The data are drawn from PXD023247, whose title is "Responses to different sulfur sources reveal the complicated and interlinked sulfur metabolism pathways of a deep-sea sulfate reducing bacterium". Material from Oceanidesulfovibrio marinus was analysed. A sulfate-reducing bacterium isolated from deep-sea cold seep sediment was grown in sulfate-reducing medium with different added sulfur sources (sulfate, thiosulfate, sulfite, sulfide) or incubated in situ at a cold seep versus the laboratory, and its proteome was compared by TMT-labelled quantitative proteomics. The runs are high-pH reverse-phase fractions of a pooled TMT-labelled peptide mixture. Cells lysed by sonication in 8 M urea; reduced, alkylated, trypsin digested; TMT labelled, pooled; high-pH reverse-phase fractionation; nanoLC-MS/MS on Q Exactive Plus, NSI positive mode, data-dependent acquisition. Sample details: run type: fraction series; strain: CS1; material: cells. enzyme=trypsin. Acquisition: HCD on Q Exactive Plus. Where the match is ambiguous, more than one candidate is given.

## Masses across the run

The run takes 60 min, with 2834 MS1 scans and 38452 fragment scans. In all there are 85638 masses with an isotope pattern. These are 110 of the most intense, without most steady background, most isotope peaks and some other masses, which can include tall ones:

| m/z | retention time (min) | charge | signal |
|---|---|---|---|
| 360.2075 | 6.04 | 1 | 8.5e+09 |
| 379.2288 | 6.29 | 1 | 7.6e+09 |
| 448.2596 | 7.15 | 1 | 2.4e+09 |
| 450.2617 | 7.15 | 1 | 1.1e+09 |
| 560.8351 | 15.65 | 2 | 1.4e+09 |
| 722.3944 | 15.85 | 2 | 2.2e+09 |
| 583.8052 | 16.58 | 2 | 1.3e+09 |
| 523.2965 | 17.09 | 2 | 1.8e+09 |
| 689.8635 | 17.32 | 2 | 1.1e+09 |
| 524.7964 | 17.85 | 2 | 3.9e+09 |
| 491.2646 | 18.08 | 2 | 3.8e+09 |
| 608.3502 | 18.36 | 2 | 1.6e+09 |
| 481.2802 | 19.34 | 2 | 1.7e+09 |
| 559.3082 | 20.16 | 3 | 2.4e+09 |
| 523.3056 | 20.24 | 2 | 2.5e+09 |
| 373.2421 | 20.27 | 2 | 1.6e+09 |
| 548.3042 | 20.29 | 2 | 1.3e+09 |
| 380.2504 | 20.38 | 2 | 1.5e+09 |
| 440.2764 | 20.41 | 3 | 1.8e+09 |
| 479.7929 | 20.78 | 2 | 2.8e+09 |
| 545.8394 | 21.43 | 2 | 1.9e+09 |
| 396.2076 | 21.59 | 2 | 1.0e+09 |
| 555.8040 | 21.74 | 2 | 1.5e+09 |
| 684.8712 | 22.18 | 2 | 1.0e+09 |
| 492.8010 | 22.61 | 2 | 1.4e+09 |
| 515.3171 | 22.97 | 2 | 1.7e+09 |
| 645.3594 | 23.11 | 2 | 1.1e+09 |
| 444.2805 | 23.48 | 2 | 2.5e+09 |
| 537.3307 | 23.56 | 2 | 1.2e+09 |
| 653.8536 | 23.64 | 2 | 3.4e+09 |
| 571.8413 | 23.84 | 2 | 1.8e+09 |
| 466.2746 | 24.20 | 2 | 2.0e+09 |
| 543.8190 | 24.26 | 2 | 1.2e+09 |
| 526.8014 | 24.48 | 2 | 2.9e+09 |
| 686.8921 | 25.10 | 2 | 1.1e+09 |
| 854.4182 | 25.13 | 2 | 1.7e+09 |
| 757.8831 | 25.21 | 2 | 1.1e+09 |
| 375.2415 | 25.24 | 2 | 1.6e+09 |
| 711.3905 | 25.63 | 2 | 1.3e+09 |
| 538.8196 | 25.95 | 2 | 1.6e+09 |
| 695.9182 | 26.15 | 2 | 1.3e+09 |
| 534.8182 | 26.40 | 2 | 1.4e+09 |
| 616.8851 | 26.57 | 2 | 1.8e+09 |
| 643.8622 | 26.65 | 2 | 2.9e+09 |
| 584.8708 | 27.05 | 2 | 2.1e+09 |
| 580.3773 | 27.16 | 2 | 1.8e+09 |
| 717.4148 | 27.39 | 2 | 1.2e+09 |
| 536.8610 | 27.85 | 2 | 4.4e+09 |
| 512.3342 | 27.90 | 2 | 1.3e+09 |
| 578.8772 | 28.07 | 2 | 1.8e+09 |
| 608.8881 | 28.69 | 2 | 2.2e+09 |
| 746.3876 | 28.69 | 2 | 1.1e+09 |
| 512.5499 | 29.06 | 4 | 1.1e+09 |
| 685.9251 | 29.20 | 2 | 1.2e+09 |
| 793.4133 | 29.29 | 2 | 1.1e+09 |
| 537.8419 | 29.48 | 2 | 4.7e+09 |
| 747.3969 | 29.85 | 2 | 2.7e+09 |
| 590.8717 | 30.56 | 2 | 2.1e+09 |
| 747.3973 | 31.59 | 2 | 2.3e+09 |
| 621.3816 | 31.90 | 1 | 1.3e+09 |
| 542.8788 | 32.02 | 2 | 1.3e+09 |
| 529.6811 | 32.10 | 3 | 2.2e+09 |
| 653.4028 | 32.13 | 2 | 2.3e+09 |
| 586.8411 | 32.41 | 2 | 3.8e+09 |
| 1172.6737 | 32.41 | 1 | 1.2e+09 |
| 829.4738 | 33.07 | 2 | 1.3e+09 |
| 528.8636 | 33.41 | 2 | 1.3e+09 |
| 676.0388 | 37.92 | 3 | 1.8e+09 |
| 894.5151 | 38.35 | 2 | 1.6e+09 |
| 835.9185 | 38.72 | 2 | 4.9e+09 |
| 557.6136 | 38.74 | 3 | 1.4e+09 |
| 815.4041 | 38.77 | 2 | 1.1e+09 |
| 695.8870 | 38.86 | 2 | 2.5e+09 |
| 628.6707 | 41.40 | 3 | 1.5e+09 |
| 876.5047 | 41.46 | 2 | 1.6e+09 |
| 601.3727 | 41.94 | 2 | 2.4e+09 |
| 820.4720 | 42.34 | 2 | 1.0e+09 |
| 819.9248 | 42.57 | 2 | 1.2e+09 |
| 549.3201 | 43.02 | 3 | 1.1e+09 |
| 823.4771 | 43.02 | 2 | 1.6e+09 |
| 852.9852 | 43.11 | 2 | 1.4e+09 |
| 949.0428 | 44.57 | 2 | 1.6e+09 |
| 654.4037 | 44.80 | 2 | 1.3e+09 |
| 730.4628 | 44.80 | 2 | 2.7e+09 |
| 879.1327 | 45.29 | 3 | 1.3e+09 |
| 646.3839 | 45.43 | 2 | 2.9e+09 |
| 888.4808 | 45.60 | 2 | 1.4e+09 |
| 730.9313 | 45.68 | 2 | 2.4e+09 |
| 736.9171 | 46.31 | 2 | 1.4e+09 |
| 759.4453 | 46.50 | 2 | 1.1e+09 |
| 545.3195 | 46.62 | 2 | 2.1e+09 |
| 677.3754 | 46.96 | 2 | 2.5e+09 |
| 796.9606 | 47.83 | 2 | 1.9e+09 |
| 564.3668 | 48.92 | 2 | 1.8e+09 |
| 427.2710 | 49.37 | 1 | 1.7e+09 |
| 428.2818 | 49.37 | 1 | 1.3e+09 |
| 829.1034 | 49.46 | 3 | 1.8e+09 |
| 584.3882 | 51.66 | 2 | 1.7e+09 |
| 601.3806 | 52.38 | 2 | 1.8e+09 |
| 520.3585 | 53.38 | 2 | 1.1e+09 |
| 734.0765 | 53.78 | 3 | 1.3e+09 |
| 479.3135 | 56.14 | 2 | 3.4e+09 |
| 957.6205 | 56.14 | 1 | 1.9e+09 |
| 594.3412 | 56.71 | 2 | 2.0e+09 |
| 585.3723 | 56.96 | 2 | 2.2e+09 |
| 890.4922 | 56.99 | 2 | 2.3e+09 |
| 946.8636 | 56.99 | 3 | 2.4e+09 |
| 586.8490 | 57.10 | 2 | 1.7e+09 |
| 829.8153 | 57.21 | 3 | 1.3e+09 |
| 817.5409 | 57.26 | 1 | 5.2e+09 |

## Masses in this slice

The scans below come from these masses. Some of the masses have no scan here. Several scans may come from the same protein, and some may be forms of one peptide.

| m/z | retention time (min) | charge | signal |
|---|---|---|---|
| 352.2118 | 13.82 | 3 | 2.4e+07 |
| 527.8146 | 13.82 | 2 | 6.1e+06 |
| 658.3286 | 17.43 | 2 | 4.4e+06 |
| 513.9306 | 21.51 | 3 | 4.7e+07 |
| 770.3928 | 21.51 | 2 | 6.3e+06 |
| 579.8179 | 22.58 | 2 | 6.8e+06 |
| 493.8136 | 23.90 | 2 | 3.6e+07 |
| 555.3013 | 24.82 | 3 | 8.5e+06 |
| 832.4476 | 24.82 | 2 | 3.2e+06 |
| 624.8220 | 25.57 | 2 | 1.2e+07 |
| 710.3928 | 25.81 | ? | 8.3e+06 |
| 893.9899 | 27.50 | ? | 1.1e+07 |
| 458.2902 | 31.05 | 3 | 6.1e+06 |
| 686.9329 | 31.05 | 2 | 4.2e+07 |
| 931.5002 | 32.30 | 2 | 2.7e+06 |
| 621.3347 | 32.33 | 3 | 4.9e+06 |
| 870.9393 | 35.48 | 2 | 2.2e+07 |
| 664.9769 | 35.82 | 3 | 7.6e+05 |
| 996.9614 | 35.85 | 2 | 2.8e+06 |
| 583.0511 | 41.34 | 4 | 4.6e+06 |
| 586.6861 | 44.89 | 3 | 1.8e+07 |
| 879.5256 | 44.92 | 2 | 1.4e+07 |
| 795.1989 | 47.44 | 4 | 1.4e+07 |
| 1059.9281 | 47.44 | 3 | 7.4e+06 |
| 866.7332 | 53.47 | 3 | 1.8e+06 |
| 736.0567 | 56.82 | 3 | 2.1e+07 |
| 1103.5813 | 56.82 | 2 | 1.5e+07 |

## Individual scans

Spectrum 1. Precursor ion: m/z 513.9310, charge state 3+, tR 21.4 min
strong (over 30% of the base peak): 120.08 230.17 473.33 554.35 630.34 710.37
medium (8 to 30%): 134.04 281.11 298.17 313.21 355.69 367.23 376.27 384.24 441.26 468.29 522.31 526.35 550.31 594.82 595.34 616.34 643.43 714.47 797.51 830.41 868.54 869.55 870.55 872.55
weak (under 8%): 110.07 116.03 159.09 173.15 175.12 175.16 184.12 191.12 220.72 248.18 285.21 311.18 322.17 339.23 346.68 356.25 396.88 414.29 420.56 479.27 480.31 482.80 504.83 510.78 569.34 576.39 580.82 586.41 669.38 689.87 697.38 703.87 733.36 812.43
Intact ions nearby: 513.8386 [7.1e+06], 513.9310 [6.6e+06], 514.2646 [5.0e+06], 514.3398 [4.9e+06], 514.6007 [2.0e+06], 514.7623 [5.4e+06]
Ion assignments: 134.04: y_1+ +D, 281.11: y_2+ +F, 733.36: y_7+, 830.41: y_8+ +P, 367.23: b_1+ +[TMT6plex]-H, 184.12: b_1++, 480.31: b_2+ +L, 595.34: b_3+ +D, 298.17: b_3++, 710.37: b_4+ +D, 355.69: b_4++, 510.78: b_7++ +PGR, 594.82: b_9++ +PA, 630.34: b_10++ +A, 703.87: b_11++ +F, 116.03: y_1-H2O+, 346.68: b_4-H2O++, 339.23: a_1+, 311.18: int PGR, 479.27: int PGRPA, 550.31: int PGRPAA, 110.07: imm. H, 120.08: imm. F, 230.17: tag ion
Rank 1: [TMT6plex]-HLDDPGRPAAFD
Reliability: 0.99
Protein: NUDIX domain-containing protein (E8L03_02110, A0ABX6NCJ7)

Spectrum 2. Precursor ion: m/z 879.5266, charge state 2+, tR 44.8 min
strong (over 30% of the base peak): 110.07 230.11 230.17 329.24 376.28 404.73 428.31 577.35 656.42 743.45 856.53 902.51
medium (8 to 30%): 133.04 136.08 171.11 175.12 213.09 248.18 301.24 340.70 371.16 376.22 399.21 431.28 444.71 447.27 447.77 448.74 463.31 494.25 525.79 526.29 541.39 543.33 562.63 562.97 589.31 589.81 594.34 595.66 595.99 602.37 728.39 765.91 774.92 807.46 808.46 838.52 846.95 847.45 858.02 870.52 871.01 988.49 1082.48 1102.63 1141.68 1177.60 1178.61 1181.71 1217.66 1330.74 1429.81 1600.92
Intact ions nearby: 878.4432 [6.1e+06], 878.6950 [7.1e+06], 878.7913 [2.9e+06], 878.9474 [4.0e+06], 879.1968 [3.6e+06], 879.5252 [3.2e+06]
Ion assignments: 376.28: y_1+ +K[TMT6plex], 463.31: y_2+ +S, 577.35: y_3+ +N, 902.51: y_6+ +PLD, 1102.63: y_8+ +SI, 1217.66: y_9+ +D, 1330.74: y_10+ +I, 1429.81: y_11+ +V, 329.24: b_1+ +[TMT6plex]-V, 428.31: b_2+ +V, 541.39: b_3+ +I, 656.42: b_4+ +D, 743.45: b_5+ +S, 856.53: b_6+ +I, 1181.71: b_9+ +PLD, 838.52: b_6-H2O+, 301.24: a_1+, 870.52: precursor-H2O++, 871.01: precursor-NH3++, 230.17: tag ion
Rank 1: [TMT6plex]-VVIDSIPLDNSK[TMT6plex]
Reliability: 0.99
Protein: Peptide ABC transporter ATP-binding protein (DQK91_17570, A0A6P1ZFU4)

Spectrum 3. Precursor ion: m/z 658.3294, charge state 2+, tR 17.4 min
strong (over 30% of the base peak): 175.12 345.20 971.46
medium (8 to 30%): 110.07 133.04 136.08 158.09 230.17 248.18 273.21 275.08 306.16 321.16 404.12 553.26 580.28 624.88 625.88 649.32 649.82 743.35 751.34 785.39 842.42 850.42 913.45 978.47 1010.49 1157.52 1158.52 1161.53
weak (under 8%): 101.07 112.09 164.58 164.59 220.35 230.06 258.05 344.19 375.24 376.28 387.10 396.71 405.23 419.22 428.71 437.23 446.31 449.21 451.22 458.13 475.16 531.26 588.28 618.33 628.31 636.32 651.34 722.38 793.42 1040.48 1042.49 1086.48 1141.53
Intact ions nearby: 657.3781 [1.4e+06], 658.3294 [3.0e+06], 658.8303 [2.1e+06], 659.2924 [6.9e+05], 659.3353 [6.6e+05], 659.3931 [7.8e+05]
Ion assignments: 175.12: y_1+ +R, 785.39: y_6+, 971.46: y_8+ +GE, 345.20: b_1+ +[TMT6plex]-N[Deamidated], 531.26: b_3+ +GE, 588.28: b_4+ +G, 751.34: b_5+ +Y, 850.42: b_6+ +V, 978.47: b_7+ +Q, 1141.53: b_8+ +Y, 158.09: y_1-NH3+, 321.16: y_2-NH3+, 449.21: y_3-NH3+, 649.32: precursor-H2O++, 649.82: precursor-NH3++, 101.07: imm. Q, 112.09: imm. R-NH3, 136.08: imm. Y, 230.17: tag ion
Rank 1: [TMT6plex]-N[Deamidated]GEGYVQYR
Reliability: 0.99
Protein: HAMP domain-containing protein (E8L03_08445, A0ABX6NED7)

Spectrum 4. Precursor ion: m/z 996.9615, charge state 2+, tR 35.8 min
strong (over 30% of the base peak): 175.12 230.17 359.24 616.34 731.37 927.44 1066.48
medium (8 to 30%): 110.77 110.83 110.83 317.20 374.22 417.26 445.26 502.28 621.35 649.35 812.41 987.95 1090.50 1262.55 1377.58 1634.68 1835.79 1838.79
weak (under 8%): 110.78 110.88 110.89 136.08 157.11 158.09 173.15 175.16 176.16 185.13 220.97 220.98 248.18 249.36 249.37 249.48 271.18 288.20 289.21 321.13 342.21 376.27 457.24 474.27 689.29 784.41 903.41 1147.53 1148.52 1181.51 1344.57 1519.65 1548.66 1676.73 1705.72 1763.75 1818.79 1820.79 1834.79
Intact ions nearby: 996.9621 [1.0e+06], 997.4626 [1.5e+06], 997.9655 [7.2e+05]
Ion assignments: 175.12: y_1+ +R, 288.20: y_2+ +L, 359.24: y_3+ +A, 474.27: y_4+ +D, 616.34: y_6+ +AA, 731.37: y_7+ +D, 903.41: y_9+ +GD, 1066.48: y_10+ +Y, 1181.51: y_11+ +D, 1344.57: y_12+ +Y, 1548.66: y_14+ +GF, 1676.73: y_16+ +GA, 317.20: b_1+ +[TMT6plex]-S, 374.22: b_2+ +G, 445.26: b_3+ +A, 502.28: b_4+ +G, 649.35: b_5+ +F, 812.41: b_6+ +Y, 927.44: b_7+ +D, 1090.50: b_8+ +Y, 1147.53: b_9+ +G, 1262.55: b_10+ +D, 1377.58: b_11+ +D, 1519.65: b_13+ +AA, 1634.68: b_14+ +D, 1705.72: b_15+ +A, 1818.79: b_16+ +L, 157.11: y_1-H2O+, 158.09: y_1-NH3+, 271.18: y_2-NH3+, 342.21: y_3-NH3+, 457.24: y_4-NH3+, 289.21: a_1+, 417.26: a_3+, 621.35: a_5+, 784.41: a_6+, 987.95: precursor-H2O++, 185.13: int AL, 136.08: imm. Y, 230.17: tag ion, 1148.52: b_9+ isotope
Rank 1: [TMT6plex]-SGAGFYDYGDDAADALR
Reliability: 0.99
Protein: 3-hydroxyacyl-CoA dehydrogenase family protein (E8L03_13150, A0ABX6NGQ7)

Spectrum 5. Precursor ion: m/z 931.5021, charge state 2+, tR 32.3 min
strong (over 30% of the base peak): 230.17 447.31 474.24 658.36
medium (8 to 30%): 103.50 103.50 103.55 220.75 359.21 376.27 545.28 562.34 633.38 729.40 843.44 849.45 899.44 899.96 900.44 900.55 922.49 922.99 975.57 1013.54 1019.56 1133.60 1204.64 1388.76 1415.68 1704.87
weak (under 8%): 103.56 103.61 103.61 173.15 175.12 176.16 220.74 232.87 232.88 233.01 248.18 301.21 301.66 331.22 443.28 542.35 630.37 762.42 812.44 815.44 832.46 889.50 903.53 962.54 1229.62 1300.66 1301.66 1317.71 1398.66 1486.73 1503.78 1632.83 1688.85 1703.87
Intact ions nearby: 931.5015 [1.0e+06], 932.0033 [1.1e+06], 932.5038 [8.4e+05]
Ion assignments: 376.27: y_1+ +K[TMT6plex], 447.31: y_2+ +A, 562.34: y_3+ +D, 633.38: y_4+ +A, 762.42: y_5+ +E, 849.45: y_6+ +S, 962.54: y_7+ +L, 1019.56: y_8+ +G, 1133.60: y_9+ +N, 1204.64: y_10+ +A, 1317.71: y_11+ +I, 1388.76: y_12+ +A, 1503.78: y_13+ +D, 359.21: b_1+ +[TMT6plex]-E, 474.24: b_2+ +D, 545.28: b_3+ +A, 658.36: b_4+ +I, 729.40: b_5+ +A, 843.44: b_6+ +N, 1013.54: b_8+ +GL, 1229.62: b_10+ +SE, 1300.66: b_11+ +A, 1415.68: b_12+ +D, 1486.73: b_13+ +A, 1398.66: b_12-NH3+, 331.22: a_1+, 630.37: a_4+, 815.44: a_6+, 922.49: precursor-H2O++, 922.99: precursor-NH3++, 230.17: tag ion, 1301.66: b_11+ isotope
Rank 1: [TMT6plex]-EDAIANGLSEADAK[TMT6plex]
Reliability: 0.99
Protein: HAMP domain-containing protein (E8L03_08445, A0ABX6NED7)

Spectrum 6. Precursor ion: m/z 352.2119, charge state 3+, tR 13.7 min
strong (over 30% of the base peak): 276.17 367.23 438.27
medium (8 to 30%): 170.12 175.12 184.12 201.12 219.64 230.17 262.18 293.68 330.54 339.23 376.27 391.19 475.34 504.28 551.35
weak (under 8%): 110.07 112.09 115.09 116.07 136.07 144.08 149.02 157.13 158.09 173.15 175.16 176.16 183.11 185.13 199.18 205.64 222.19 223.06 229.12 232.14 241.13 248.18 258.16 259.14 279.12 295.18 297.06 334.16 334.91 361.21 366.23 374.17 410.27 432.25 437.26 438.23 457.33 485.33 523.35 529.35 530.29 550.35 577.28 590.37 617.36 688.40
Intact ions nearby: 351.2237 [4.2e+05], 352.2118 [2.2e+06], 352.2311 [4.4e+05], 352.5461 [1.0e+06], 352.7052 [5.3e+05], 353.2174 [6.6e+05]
Ion assignments: 175.12: y_1+ +R, 276.17: y_2+ +T, 391.19: y_3+ +D, 504.28: y_4+ +I, 617.36: y_5+ +L, 688.40: y_6+ +A, 367.23: b_1+ +[TMT6plex]-H, 184.12: b_1++, 438.27: b_2+ +A, 219.64: b_2++, 551.35: b_3+ +L, 158.09: y_1-NH3+, 258.16: y_2-H2O+, 259.14: y_2-NH3+, 374.17: y_3-NH3+, 339.23: a_1+, 410.27: a_2+, 523.35: a_3+, 157.13: int AL-CO, 185.13: int AL, 201.12: int ID-CO, 229.12: int ID, 110.07: imm. H, 112.09: imm. R-NH3, 230.17: tag ion
Rank 1: [TMT6plex]-HALIDTR
Reliability: 0.99
Protein: HAMP domain-containing protein (E8L03_08445, A0ABX6NED7)

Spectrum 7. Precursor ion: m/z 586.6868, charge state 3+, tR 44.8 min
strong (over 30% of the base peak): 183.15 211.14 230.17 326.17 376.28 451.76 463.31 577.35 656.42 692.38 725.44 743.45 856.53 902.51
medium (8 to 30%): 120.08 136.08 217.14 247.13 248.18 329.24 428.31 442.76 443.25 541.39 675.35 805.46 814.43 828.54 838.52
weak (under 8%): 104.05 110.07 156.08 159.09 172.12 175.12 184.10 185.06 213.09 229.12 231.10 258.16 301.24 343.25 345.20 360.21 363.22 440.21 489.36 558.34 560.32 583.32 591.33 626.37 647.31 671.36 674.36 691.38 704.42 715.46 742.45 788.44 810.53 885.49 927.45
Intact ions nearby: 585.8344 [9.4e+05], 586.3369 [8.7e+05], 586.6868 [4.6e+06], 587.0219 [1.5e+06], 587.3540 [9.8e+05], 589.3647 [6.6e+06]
Same neutral mass as scan 2, at another charge and at about the same time. The peaks in common include that scan's b_3+, b_4+, b_5+, b_6+, y_1+, y_2+, y_3+ and y_6+.
Ion assignments: 376.28: y_1+ +K[TMT6plex], 463.31: y_2+ +S, 577.35: y_3+ +N, 692.38: y_4+ +D, 805.46: y_5+ +L, 902.51: y_6+ +P, 451.76: y_6++, 329.24: b_1+ +[TMT6plex]-V, 428.31: b_2+ +V, 541.39: b_3+ +I, 656.42: b_4+ +D, 743.45: b_5+ +S, 856.53: b_6+ +I, 560.32: y_3-NH3+, 674.36: y_4-H2O+, 675.35: y_4-NH3+, 788.44: y_5-NH3+, 885.49: y_6-NH3+, 442.76: y_6-H2O++, 443.25: y_6-NH3++, 725.44: b_5-H2O+, 838.52: b_6-H2O+, 301.24: a_1+, 715.46: a_5+, 828.54: a_6+, 183.15: int IP-CO, 211.14: int IP, 229.12: int ID, 326.17: int PLD, 440.21: int PLDN, 230.17: tag ion
Rank 1: [TMT6plex]-VVIDSIPLDNSK[TMT6plex]
Reliability: 0.99
Protein: Peptide ABC transporter ATP-binding protein (DQK91_17570, A0A6P1ZFU4)

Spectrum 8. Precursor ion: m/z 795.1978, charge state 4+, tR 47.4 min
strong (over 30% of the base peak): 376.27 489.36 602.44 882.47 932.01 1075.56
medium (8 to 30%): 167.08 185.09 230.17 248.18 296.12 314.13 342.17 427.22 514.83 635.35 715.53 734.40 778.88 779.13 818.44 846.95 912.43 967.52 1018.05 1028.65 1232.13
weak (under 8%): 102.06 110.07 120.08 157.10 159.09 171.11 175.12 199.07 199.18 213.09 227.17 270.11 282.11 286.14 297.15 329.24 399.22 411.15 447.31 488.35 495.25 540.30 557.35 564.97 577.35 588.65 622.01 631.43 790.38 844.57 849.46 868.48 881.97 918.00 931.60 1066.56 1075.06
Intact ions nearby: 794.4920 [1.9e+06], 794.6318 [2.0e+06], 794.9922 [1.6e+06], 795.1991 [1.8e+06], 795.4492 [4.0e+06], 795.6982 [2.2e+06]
Ion assignments: 376.27: y_1+ +K[TMT6plex], 489.36: y_2+ +I, 602.44: y_3+ +L, 715.53: y_4+ +I, 844.57: y_5+ +E, 931.60: y_6+ +S, 1028.65: y_7+ +P, 514.83: y_7++, 540.30: b_2+ +[TMT6plex]-YF, 912.43: b_5+ +EQD, 635.35: b_6++ +K[TMT6plex], 734.40: b_8++ +PT, 818.44: b_10++ +PA, 846.95: b_11++ +G, 882.47: b_12++ +A, 932.01: b_13++ +V, 967.52: b_14++ +A, 1018.05: b_15++ +T, 1075.56: b_16++ +D, 1232.13: b_19++ +PSE, 1066.56: b_16-H2O++, 157.10: int PS-CO, 167.08: int PS-H2O, 171.11: int AV, 185.09: int PS, 199.18: int IL-CO, 213.09: int DP, 227.17: int IL, 296.12: int TDP-H2O, 297.15: int PAGA, 314.13: int TDP, 427.22: int PSEI, 495.25: int PTPAGA, 102.06: imm. E, 120.08: imm. F, 230.17: tag ion
Rank 1: [TMT6plex]-YFEQDK[TMT6plex]PTPAGAVATDPSEILIK[TMT6plex]
Reliability: 0.99
Protein: Chemotaxis protein (DQK91_04395, A0A6P1ZNM1)

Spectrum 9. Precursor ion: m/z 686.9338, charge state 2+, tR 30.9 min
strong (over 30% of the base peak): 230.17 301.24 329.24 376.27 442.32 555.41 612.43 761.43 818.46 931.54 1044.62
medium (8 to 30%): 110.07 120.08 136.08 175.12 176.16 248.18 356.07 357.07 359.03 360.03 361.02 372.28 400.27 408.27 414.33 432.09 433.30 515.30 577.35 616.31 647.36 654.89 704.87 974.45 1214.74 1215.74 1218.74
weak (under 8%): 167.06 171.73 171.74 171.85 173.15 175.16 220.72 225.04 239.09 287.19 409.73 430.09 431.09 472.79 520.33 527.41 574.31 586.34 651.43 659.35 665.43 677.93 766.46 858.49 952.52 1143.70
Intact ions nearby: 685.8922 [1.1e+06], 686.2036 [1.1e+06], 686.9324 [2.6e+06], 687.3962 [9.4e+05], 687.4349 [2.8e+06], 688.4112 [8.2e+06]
Ion assignments: 376.27: y_1+ +K[TMT6plex], 433.30: y_2+ +G, 520.33: y_3+ +S, 577.35: y_4+ +G, 761.43: y_6+ +PS, 818.46: y_7+ +G, 409.73: y_7++, 931.54: y_8+ +I, 1044.62: y_9+ +I, 329.24: b_1+ +[TMT6plex]-V, 442.32: b_2+ +I, 555.41: b_3+ +I, 612.43: b_4+ +G, 647.36: y_5-NH3+, 301.24: a_1+, 414.33: a_2+, 527.41: a_3+, 677.93: precursor-H2O++, 230.17: tag ion
Rank 1: [TMT6plex]-VIIGPSGSGK[TMT6plex]
Reliability: 0.99
Protein: Peptide ABC transporter ATP-binding protein (DQK91_17570, A0A6P1ZFU4)

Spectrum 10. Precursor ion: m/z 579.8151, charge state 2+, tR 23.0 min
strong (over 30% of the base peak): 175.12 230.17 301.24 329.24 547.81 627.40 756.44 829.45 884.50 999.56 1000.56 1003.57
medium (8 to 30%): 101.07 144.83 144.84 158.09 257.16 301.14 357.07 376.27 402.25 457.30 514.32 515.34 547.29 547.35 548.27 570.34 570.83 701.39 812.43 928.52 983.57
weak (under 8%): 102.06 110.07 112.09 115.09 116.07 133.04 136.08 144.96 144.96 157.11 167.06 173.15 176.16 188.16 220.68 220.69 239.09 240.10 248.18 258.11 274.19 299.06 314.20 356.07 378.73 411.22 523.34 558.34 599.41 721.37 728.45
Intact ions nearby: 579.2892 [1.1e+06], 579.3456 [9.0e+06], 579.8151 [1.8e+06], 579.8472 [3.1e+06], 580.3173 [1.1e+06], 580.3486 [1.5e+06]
Ion assignments: nothing assigned
Rank 1: unknown

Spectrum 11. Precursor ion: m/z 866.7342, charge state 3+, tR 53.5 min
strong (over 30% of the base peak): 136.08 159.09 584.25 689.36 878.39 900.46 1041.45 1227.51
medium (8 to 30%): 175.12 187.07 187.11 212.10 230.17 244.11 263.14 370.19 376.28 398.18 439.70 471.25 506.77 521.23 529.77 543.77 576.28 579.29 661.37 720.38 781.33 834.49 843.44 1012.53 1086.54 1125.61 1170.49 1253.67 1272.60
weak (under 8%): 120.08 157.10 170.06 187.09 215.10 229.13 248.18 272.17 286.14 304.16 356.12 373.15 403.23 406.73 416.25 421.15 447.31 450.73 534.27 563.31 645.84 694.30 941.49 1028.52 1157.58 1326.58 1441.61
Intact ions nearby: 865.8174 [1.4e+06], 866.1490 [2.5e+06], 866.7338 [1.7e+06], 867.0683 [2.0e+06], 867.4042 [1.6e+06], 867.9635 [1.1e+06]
Ion assignments: 175.12: y_1+ +R, 304.16: y_2+ +E, 403.23: y_3+ +V, 534.27: y_4+ +M, 694.30: y_5+ +C[Carbamidomethyl], 781.33: y_6+ +S, 878.39: y_7+ +P, 439.70: y_7++, 1041.45: y_8+ +Y, 521.23: y_8++, 1170.49: y_9+ +E, 1227.51: y_10+ +G, 1326.58: y_11+ +V, 1441.61: y_12+ +D, 416.25: b_1+ +[TMT6plex]-W, 576.28: b_2+ +C[Carbamidomethyl], 689.36: b_3+ +L, 843.44: b_5+ +PG, 900.46: b_6+ +G, 1086.54: b_7+ +W, 1157.58: b_8+ +A, 1272.60: b_9+ +D, 661.37: a_3+, 157.10: int VG, 187.07: int AD, 187.11: int DV-CO, 212.10: int PGG, 215.10: int DV, 244.11: int GW, 286.14: int ADV, 373.15: int WAD, 398.18: int PGGW, 584.25: int PGGWAD, 136.08: imm. Y, 159.09: imm. W, 230.17: tag ion
Rank 1: [TMT6plex]-WC[Carbamidomethyl]LPGGWADVGEYPSC[Carbamidomethyl]MVER
Reliability: 0.99
Protein: NUDIX domain-containing protein (E8L03_02110, A0ABX6NCJ7)

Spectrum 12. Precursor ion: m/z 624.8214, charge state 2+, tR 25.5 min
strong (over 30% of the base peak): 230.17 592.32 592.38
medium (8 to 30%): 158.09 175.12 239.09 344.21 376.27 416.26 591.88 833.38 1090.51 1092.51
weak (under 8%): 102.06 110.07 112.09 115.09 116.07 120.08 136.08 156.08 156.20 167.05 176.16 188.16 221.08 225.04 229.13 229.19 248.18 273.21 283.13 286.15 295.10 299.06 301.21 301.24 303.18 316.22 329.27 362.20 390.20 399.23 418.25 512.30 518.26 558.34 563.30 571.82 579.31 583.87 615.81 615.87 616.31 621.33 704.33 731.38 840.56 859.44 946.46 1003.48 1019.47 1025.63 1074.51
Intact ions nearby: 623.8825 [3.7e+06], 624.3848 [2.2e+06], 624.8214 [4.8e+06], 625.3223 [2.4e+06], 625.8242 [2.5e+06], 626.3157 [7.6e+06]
Ion assignments: 175.12: y_1+ +R, 303.18: y_3+ +GA, 416.26: y_4+ +I, 731.38: y_6+ +WE, 859.44: y_7+ +Q, 390.20: b_1+ +[TMT6plex]-C[Carbamidomethyl], 518.26: b_2+ +Q, 704.33: b_3+ +W, 833.38: b_4+ +E, 946.46: b_5+ +I, 1003.48: b_6+ +G, 1074.51: b_7+ +A, 158.09: y_1-NH3+, 229.13: y_2-NH3+, 286.15: y_3-NH3+, 399.23: y_4-NH3+, 362.20: a_1+, 615.81: precursor-H2O++, 616.31: precursor-NH3++, 102.06: imm. E, 112.09: imm. R-NH3, 230.17: tag ion
Rank 1: [TMT6plex]-C[Carbamidomethyl]QWEIGAR
Reliability: 0.99
Protein: DUF169 domain-containing protein (DQK91_10965, A0A6P1ZIZ5)

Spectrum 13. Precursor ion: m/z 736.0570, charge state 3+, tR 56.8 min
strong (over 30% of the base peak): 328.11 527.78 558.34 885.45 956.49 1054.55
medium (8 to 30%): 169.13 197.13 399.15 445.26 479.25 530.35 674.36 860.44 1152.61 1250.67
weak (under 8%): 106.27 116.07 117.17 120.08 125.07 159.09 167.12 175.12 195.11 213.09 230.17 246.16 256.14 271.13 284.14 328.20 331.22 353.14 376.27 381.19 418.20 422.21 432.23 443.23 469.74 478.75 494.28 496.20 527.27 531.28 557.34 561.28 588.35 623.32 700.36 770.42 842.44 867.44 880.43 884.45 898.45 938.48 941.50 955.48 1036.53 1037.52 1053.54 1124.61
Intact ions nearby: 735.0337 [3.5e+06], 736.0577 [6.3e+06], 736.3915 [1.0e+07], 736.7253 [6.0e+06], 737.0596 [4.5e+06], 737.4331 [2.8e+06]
Ion assignments: 175.12: y_1+ +R, 246.16: y_2+ +A, 432.23: y_3+ +W, 561.28: y_4+ +E, 674.36: y_5+ +L, 860.44: y_6+ +W, 479.25: y_7++ +P, 1054.55: y_8+ +P, 527.78: y_8++, 1250.67: y_10+ +PV, 938.48: y_16++, 331.22: b_1+ +[TMT6plex]-T, 445.26: b_2+ +N, 558.34: b_3+ +I, 770.42: b_5+ +PD, 885.45: b_6+ +D, 956.49: b_7+ +A, 1053.54: b_8+ +P, 1152.61: b_9+ +V, 842.44: y_6-H2O+, 422.21: y_6-NH3++, 1037.52: y_8-NH3+, 867.44: b_6-H2O+, 530.35: a_3+, 1124.61: a_9+, 167.12: int PP-CO, 169.13: int PV-CO, 195.11: int PP, 197.13: int PV, 213.09: int PD, 256.14: int PW-CO, 284.14: int PW, 328.11: int PDD, 381.19: int PPW, 399.15: int PDDA, 494.28: int PPWL, 496.20: int PDDAP, 623.32: int PPWLE, 159.09: imm. W, 230.17: tag ion
Rank 1: [TMT6plex]-TNIPDDAPVPPWLEWAR
Reliability: 0.99
Protein: NUDIX domain-containing protein (E8L03_02110, A0ABX6NCJ7)

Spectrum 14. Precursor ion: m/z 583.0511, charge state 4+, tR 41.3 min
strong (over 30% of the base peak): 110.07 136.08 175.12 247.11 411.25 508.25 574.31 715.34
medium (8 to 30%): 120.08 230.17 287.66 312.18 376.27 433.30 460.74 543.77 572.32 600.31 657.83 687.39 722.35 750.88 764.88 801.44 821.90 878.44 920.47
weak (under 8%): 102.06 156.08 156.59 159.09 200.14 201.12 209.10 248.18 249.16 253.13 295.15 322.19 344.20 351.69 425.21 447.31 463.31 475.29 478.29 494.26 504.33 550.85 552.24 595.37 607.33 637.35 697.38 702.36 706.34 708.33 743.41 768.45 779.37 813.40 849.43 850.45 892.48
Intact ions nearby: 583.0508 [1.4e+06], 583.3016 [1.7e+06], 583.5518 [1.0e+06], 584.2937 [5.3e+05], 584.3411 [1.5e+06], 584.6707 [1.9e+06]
Ion assignments: 175.12: y_1+ +R, 312.18: y_2+ +H, 156.59: y_2++, 411.25: y_3+ +V, 574.31: y_4+ +Y, 287.66: y_4++, 687.39: y_5+ +L, 344.20: y_5++, 801.44: y_6+ +N, 478.29: b_2+ +[TMT6plex]-TF, 607.33: b_3+ +E, 722.35: b_4+ +N[Deamidated], 779.37: b_5+ +G, 878.44: b_6+ +V, 508.25: b_7++ +H, 543.77: b_8++ +A, 600.31: b_9++ +L, 657.83: b_10++ +D, 715.34: b_11++ +D, 764.88: b_12++ +V, 821.90: b_13++ +N, 295.15: y_2-NH3+, 706.34: b_11-H2O++, 850.45: a_6+, 209.10: int HA, 322.19: int HAL, 102.06: imm. E, 110.07: imm. H, 120.08: imm. F, 136.08: imm. Y, 230.17: tag ion
Rank 1: [TMT6plex]-TFEN[Deamidated]GVHALDDVNLYVHR
Reliability: 0.99
Protein: Peptide ABC transporter ATP-binding protein (DQK91_17570, A0A6P1ZFU4)

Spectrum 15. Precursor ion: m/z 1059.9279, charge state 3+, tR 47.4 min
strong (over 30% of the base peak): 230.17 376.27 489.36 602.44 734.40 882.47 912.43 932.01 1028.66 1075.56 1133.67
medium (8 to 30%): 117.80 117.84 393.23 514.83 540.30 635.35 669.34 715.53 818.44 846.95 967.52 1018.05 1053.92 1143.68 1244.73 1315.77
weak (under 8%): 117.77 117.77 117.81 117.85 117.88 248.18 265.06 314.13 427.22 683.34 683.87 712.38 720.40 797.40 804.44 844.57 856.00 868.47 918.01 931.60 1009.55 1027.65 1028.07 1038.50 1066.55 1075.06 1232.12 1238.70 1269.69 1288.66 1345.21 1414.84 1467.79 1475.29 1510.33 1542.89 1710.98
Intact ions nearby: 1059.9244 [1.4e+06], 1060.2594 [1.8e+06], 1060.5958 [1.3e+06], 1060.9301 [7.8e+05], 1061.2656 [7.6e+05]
Same neutral mass as scan 8, at another charge and at about the same time. Shared peaks include that scan's y_1+, y_2+, y_3+, y_4+, y_5+, y_6+, y_7+ and y_7++.
Ion assignments: 376.27: y_1+ +K[TMT6plex], 489.36: y_2+ +I, 602.44: y_3+ +L, 715.53: y_4+ +I, 844.57: y_5+ +E, 931.60: y_6+ +S, 1028.66: y_7+ +P, 514.83: y_7++, 1143.68: y_8+ +D, 1244.73: y_9+ +T, 1315.77: y_10+ +A, 1414.84: y_11+ +V, 1542.89: y_13+ +GA, 1710.98: y_15+ +PA, 856.00: y_15++, 1133.67: y_18++ +K[TMT6plex]PT, 393.23: b_1+ +[TMT6plex]-Y, 540.30: b_2+ +F, 669.34: b_3+ +E, 797.40: b_4+ +Q, 912.43: b_5+ +D, 1269.69: b_6+ +K[TMT6plex], 635.35: b_6++, 683.87: b_7++ +P, 1467.79: b_8+ +T, 734.40: b_8++, 818.44: b_10++ +PA, 846.95: b_11++ +G, 882.47: b_12++ +A, 932.01: b_13++ +V, 967.52: b_14++ +A, 1018.05: b_15++ +T, 1075.56: b_16++ +D, 1232.12: b_19++ +PSE, 1288.66: b_20++ +I, 1345.21: b_21++ +L, 1066.55: b_16-H2O++, 1053.92: precursor-H2O+++, 314.13: int TDP, 427.22: int PSEI, 230.17: tag ion
Rank 1: [TMT6plex]-YFEQDK[TMT6plex]PTPAGAVATDPSEILIK[TMT6plex]
Reliability: 0.99
Protein: Chemotaxis protein (DQK91_04395, A0A6P1ZNM1)

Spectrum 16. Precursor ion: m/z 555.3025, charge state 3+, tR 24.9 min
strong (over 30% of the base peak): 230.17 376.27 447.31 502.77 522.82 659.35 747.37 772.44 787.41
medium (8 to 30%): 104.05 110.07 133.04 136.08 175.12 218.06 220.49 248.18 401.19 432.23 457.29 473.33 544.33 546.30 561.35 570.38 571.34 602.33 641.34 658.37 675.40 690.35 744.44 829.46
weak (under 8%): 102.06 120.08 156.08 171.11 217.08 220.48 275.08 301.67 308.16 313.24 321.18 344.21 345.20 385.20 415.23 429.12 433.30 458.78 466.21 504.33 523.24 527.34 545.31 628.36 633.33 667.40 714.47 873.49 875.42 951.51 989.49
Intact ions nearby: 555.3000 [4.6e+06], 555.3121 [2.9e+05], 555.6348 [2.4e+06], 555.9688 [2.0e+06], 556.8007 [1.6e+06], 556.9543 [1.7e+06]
Ion assignments: 376.27: y_1+ +K[TMT6plex], 447.31: y_2+ +A, 561.35: y_3+ +N, 675.40: y_4+ +N, 432.23: b_2+ +[TMT6plex]-SD, 545.31: b_3+ +L, 602.33: b_4+ +G, 659.35: b_5+ +G, 772.44: b_6+ +L, 829.46: b_7+ +G, 989.49: b_8+ +C[Carbamidomethyl], 544.33: y_3-NH3+, 658.37: y_4-NH3+, 875.42: y_6-NH3+, 641.34: b_5-H2O+, 744.44: a_6+, 171.11: int LG, 218.06: int GC[Carbamidomethyl], 275.08: int C[Carbamidomethyl]N, 133.04: imm. C(cam), 230.17: tag ion
Rank 1: [TMT6plex]-SDLGGLGC[Carbamidomethyl]NNAK[TMT6plex]
Reliability: 0.99
Protein: DUF169 domain-containing protein (DQK91_10965, A0A6P1ZIZ5)

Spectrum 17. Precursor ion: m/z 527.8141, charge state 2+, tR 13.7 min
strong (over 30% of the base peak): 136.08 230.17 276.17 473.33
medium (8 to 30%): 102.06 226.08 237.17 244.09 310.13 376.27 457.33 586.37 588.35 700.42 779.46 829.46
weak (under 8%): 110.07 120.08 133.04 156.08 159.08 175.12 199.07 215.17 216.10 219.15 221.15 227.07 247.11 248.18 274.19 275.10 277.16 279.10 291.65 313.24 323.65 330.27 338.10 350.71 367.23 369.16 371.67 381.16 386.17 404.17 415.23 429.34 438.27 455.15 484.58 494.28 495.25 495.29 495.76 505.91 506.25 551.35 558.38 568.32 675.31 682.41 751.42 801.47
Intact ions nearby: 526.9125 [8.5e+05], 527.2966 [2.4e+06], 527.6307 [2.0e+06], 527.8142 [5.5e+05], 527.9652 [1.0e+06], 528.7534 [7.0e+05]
Same neutral mass as scan 6, in a different charge state and at about the same time. Recurring here: scan 6's b_1+, b_2+, b_3+, y_1+ and y_2+.
Ion assignments: 175.12: y_1+ +R, 276.17: y_2+ +T, 367.23: b_1+ +[TMT6plex]-H, 438.27: b_2+ +A, 551.35: b_3+ +L, 779.46: b_5+ +ID, 110.07: imm. H, 230.17: tag ion
Rank 1: [TMT6plex]-HALIDTR
Reliability: 0.90
Protein: HAMP domain-containing protein (E8L03_08445, A0ABX6NED7)

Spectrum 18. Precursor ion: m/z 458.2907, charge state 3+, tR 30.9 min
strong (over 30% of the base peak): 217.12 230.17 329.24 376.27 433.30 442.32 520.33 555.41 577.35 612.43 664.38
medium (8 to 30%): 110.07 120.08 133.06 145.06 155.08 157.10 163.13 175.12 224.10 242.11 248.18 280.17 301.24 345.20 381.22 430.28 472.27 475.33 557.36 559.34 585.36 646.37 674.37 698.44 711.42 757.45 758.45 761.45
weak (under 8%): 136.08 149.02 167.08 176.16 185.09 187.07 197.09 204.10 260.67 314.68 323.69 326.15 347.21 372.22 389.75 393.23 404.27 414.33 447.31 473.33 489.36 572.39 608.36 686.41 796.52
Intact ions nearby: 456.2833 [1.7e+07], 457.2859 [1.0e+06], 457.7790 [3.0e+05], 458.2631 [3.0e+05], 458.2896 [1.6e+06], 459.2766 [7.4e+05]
The same neutral mass as scan 9, at another charge and at about the same time. Recurring here: scan 9's b_1+, b_2+, b_3+, b_4+, y_1+, y_2+, y_3+ and y_4+.
Ion assignments: 376.27: y_1+ +K[TMT6plex], 433.30: y_2+ +G, 520.33: y_3+ +S, 260.67: y_3++, 577.35: y_4+ +G, 664.38: y_5+ +S, 381.22: y_6++ +P, 329.24: b_1+ +[TMT6plex]-V, 442.32: b_2+ +I, 555.41: b_3+ +I, 612.43: b_4+ +G, 796.52: b_6+ +PS, 559.34: y_4-H2O+, 280.17: y_4-H2O++, 646.37: y_5-H2O+, 323.69: y_5-H2O++, 372.22: y_6-H2O++, 301.24: a_1+, 414.33: a_2+, 145.06: int SG, 155.08: int GP, 157.10: int PS-CO, 167.08: int PS-H2O, 185.09: int PS, 224.10: int GPS-H2O, 242.11: int GPS, 230.17: tag ion
Rank 1: [TMT6plex]-VIIGPSGSGK[TMT6plex]
Reliability: 0.99
Protein: Peptide ABC transporter ATP-binding protein (DQK91_17570, A0A6P1ZFU4)

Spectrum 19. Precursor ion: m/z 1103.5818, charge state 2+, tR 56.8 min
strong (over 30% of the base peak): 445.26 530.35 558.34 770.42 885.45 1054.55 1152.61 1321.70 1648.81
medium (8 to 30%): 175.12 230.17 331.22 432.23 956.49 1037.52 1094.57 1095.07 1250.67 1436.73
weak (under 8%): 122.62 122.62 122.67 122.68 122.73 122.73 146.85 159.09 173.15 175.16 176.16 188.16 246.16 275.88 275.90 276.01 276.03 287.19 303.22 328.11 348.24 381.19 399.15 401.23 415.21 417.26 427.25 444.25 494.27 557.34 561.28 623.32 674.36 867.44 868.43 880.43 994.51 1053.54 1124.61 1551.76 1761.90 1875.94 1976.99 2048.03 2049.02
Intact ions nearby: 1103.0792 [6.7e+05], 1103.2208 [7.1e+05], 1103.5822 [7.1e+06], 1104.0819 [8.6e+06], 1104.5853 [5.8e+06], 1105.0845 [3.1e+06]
The same neutral mass as scan 13, in a different charge state and at about the same time. Shared peaks include that scan's b_9+, y_1+, y_2+, y_3+, y_4+, y_5+, y_8+ and y_10+.
Ion assignments: 175.12: y_1+ +R, 246.16: y_2+ +A, 432.23: y_3+ +W, 561.28: y_4+ +E, 674.36: y_5+ +L, 1054.55: y_8+ +PPW, 1250.67: y_10+ +PV, 1321.70: y_11+ +A, 1436.73: y_12+ +D, 1551.76: y_13+ +D, 1648.81: y_14+ +P, 1761.90: y_15+ +I, 1875.94: y_16+ +N, 331.22: b_1+ +[TMT6plex]-T, 445.26: b_2+ +N, 558.34: b_3+ +I, 770.42: b_5+ +PD, 885.45: b_6+ +D, 956.49: b_7+ +A, 1053.54: b_8+ +P, 1152.61: b_9+ +V, 415.21: y_3-NH3+, 1037.52: y_8-NH3+, 427.25: b_2-H2O+, 867.44: b_6-H2O+, 868.43: b_6-NH3+, 303.22: a_1+, 417.26: a_2+, 530.35: a_3+, 1124.61: a_9+, 1094.57: precursor-H2O++, 1095.07: precursor-NH3++, 328.11: int PDD, 381.19: int PPW, 399.15: int PDDA, 494.27: int PPWL, 623.32: int PPWLE, 159.09: imm. W, 230.17: tag ion
Rank 1: [TMT6plex]-TNIPDDAPVPPWLEWAR
Reliability: 0.99
Protein: NUDIX domain-containing protein (E8L03_02110, A0ABX6NCJ7)

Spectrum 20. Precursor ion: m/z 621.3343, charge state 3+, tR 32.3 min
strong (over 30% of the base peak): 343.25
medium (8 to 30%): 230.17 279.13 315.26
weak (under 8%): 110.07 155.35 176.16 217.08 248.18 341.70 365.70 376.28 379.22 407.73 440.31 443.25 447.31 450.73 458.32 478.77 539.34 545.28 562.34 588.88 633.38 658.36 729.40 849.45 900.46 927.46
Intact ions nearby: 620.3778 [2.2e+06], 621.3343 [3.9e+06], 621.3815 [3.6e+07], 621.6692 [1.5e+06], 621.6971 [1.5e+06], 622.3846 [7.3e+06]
The same neutral mass as scan 5, at another charge and at about the same time. The peaks in common include that scan's b_3+, b_4+, b_5+, y_1+, y_2+, y_3+, y_4+ and y_6+.
Ion assignments: 376.28: y_1+ +K[TMT6plex], 447.31: y_2+ +A, 562.34: y_3+ +D, 633.38: y_4+ +A, 849.45: y_6+ +SE, 545.28: b_3+ +[TMT6plex]-EDA, 658.36: b_4+ +I, 729.40: b_5+ +A, 900.46: b_7+ +NG, 230.17: tag ion
Rank 1: [TMT6plex]-EDAIANGLSEADAK[TMT6plex]
Reliability: 0.90
Protein: HAMP domain-containing protein (E8L03_08445, A0ABX6NED7)

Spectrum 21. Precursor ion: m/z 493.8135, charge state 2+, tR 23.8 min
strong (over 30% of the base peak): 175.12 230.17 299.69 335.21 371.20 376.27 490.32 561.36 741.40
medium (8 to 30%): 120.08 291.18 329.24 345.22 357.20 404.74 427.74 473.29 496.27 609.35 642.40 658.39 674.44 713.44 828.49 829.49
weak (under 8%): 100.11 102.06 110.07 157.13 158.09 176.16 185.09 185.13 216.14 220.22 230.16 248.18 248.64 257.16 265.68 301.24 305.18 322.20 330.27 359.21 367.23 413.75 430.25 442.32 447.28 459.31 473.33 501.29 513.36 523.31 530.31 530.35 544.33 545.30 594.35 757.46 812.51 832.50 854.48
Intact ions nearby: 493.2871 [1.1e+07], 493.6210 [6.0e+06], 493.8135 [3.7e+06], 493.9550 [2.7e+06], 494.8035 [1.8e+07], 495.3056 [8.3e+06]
Ion assignments: 175.12: y_1+ +R, 345.22: y_3+ +AV, 545.30: y_5+ +AE, 658.39: y_6+ +I, 329.24: b_1+ +[TMT6plex]-V, 442.32: b_2+ +I, 513.36: b_3+ +A, 642.40: b_4+ +E, 713.44: b_5+ +A, 812.51: b_6+ +V, 158.09: y_1-NH3+, 257.16: y_2-NH3+, 301.24: a_1+, 102.06: imm. E, 230.17: tag ion
Rank 1: [TMT6plex]-VIAEAVR
Reliability: 0.99
Protein: 3-hydroxyacyl-CoA dehydrogenase family protein (E8L03_13150, A0ABX6NGQ7)

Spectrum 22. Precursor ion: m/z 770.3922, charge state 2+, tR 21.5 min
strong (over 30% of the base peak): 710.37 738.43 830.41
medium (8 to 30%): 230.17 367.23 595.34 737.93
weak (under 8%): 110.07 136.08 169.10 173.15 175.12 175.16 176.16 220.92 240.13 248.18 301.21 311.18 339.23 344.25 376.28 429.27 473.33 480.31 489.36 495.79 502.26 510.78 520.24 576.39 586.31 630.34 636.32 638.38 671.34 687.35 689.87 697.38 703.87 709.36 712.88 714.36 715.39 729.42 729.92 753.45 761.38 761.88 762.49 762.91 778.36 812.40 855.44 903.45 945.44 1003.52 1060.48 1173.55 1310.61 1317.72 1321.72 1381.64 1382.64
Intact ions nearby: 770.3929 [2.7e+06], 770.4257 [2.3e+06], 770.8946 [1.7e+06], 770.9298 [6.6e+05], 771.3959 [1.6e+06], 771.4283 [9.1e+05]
Same neutral mass as scan 1, at another charge and at about the same time. The peaks in common include that scan's b_1+, b_2+, b_3+, b_4+, b_7++, b_10++, b_11++ and y_8+.
Ion assignments: 520.24: y_5+, 830.41: y_8+ +PGR, 945.44: y_9+ +D, 1060.48: y_10+ +D, 1173.55: y_11+ +L, 367.23: b_1+ +[TMT6plex]-H, 480.31: b_2+ +L, 595.34: b_3+ +D, 710.37: b_4+ +D, 510.78: b_7++ +PGR, 630.34: b_10++ +PAA, 703.87: b_11++ +F, 812.40: y_8-H2O+, 1003.52: b_7-NH3+, 502.26: b_7-NH3++, 586.31: b_9-NH3++, 339.23: a_1+, 761.88: precursor-NH3++, 169.10: int PA, 240.13: int PAA, 311.18: int PGR, 110.07: imm. H, 230.17: tag ion
Rank 1: [TMT6plex]-HLDDPGRPAAFD
Reliability: 0.99
Protein: NUDIX domain-containing protein (E8L03_02110, A0ABX6NCJ7)

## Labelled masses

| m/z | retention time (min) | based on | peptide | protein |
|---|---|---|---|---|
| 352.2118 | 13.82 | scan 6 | [TMT6plex]-HALIDTR | HAMP domain-containing protein (A0ABX6NED7) |
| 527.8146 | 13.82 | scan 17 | [TMT6plex]-HALIDTR | HAMP domain-containing protein (A0ABX6NED7) |
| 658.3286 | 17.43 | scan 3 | [TMT6plex]-N[Deamidated]GEGYVQYR | HAMP domain-containing protein (A0ABX6NED7) |
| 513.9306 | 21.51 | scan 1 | [TMT6plex]-HLDDPGRPAAFD | NUDIX domain-containing protein (A0ABX6NCJ7) |
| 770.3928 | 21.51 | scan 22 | [TMT6plex]-HLDDPGRPAAFD | NUDIX domain-containing protein (A0ABX6NCJ7) |
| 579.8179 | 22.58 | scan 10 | unknown | - |
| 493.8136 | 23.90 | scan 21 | [TMT6plex]-VIAEAVR | 3-hydroxyacyl-CoA dehydrogenase family protein (A0ABX6NGQ7) |
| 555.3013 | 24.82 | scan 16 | [TMT6plex]-SDLGGLGC[Carbamidomethyl]NNAK[TMT6plex] | DUF169 domain-containing protein (A0A6P1ZIZ5) |
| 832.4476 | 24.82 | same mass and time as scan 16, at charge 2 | [TMT6plex]-SDLGGLGC[Carbamidomethyl]NNAK[TMT6plex] | DUF169 domain-containing protein (A0A6P1ZIZ5) |
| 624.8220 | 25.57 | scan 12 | [TMT6plex]-C[Carbamidomethyl]QWEIGAR | DUF169 domain-containing protein (A0A6P1ZIZ5) |
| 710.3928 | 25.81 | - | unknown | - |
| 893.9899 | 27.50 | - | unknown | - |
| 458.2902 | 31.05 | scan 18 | [TMT6plex]-VIIGPSGSGK[TMT6plex] | Peptide ABC transporter ATP-binding protein (A0A6P1ZFU4) |
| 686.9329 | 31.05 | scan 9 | [TMT6plex]-VIIGPSGSGK[TMT6plex] | Peptide ABC transporter ATP-binding protein (A0A6P1ZFU4) |
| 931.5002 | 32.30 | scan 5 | [TMT6plex]-EDAIANGLSEADAK[TMT6plex] | HAMP domain-containing protein (A0ABX6NED7) |
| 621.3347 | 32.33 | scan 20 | [TMT6plex]-EDAIANGLSEADAK[TMT6plex] | HAMP domain-containing protein (A0ABX6NED7) |
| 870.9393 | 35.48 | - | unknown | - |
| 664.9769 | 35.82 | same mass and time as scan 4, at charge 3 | [TMT6plex]-SGAGFYDYGDDAADALR | 3-hydroxyacyl-CoA dehydrogenase family protein (A0ABX6NGQ7) |
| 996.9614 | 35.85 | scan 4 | [TMT6plex]-SGAGFYDYGDDAADALR | 3-hydroxyacyl-CoA dehydrogenase family protein (A0ABX6NGQ7) |
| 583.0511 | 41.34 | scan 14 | [TMT6plex]-TFEN[Deamidated]GVHALDDVNLYVHR | Peptide ABC transporter ATP-binding protein (A0A6P1ZFU4) |
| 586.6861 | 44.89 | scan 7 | [TMT6plex]-VVIDSIPLDNSK[TMT6plex] | Peptide ABC transporter ATP-binding protein (A0A6P1ZFU4) |
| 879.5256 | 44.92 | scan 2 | [TMT6plex]-VVIDSIPLDNSK[TMT6plex] | Peptide ABC transporter ATP-binding protein (A0A6P1ZFU4) |
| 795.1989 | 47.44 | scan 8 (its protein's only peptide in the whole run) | [TMT6plex]-YFEQDK[TMT6plex]PTPAGAVATDPSEILIK[TMT6plex] | Chemotaxis protein (A0A6P1ZNM1) (rests on one peptide) |
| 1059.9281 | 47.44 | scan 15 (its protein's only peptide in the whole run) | [TMT6plex]-YFEQDK[TMT6plex]PTPAGAVATDPSEILIK[TMT6plex] | Chemotaxis protein (A0A6P1ZNM1) (rests on one peptide) |
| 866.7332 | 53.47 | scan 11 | [TMT6plex]-WC[Carbamidomethyl]LPGGWADVGEYPSC[Carbamidomethyl]MVER | NUDIX domain-containing protein (A0ABX6NCJ7) |
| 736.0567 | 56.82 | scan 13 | [TMT6plex]-TNIPDDAPVPPWLEWAR | NUDIX domain-containing protein (A0ABX6NCJ7) |
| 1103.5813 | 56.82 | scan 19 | [TMT6plex]-TNIPDDAPVPPWLEWAR | NUDIX domain-containing protein (A0ABX6NCJ7) |

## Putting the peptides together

- Scans 1, 11, 13, 19 and 22: 3 peptides of NUDIX domain-containing protein (E8L03_02110, A0ABX6NCJ7). These scans cover residues 2-18, 100-119 and 202-213 of its 213 residues.
- Scans 2, 7, 9, 14 and 18: 3 peptides of Peptide ABC transporter ATP-binding protein (DQK91_17570, A0A6P1ZFU4). These scans cover residues 38-55, 60-69 and 87-98 of its 269 residues.
- Scans 3, 5, 6, 17 and 20: 3 peptides of HAMP domain-containing protein (E8L03_08445, A0ABX6NED7). These scans cover residues 38-44, 64-77 and 138-146 of its 580 residues.
- Scans 4 and 21: 2 peptides of 3-hydroxyacyl-CoA dehydrogenase family protein (E8L03_13150, A0ABX6NGQ7). These scans cover residues 171-177 and 280-296 of its 319 residues.
- Scans 12 and 16: 2 peptides of DUF169 domain-containing protein (DQK91_10965, A0A6P1ZIZ5). These scans cover residues 52-59 and 67-78 of its 258 residues.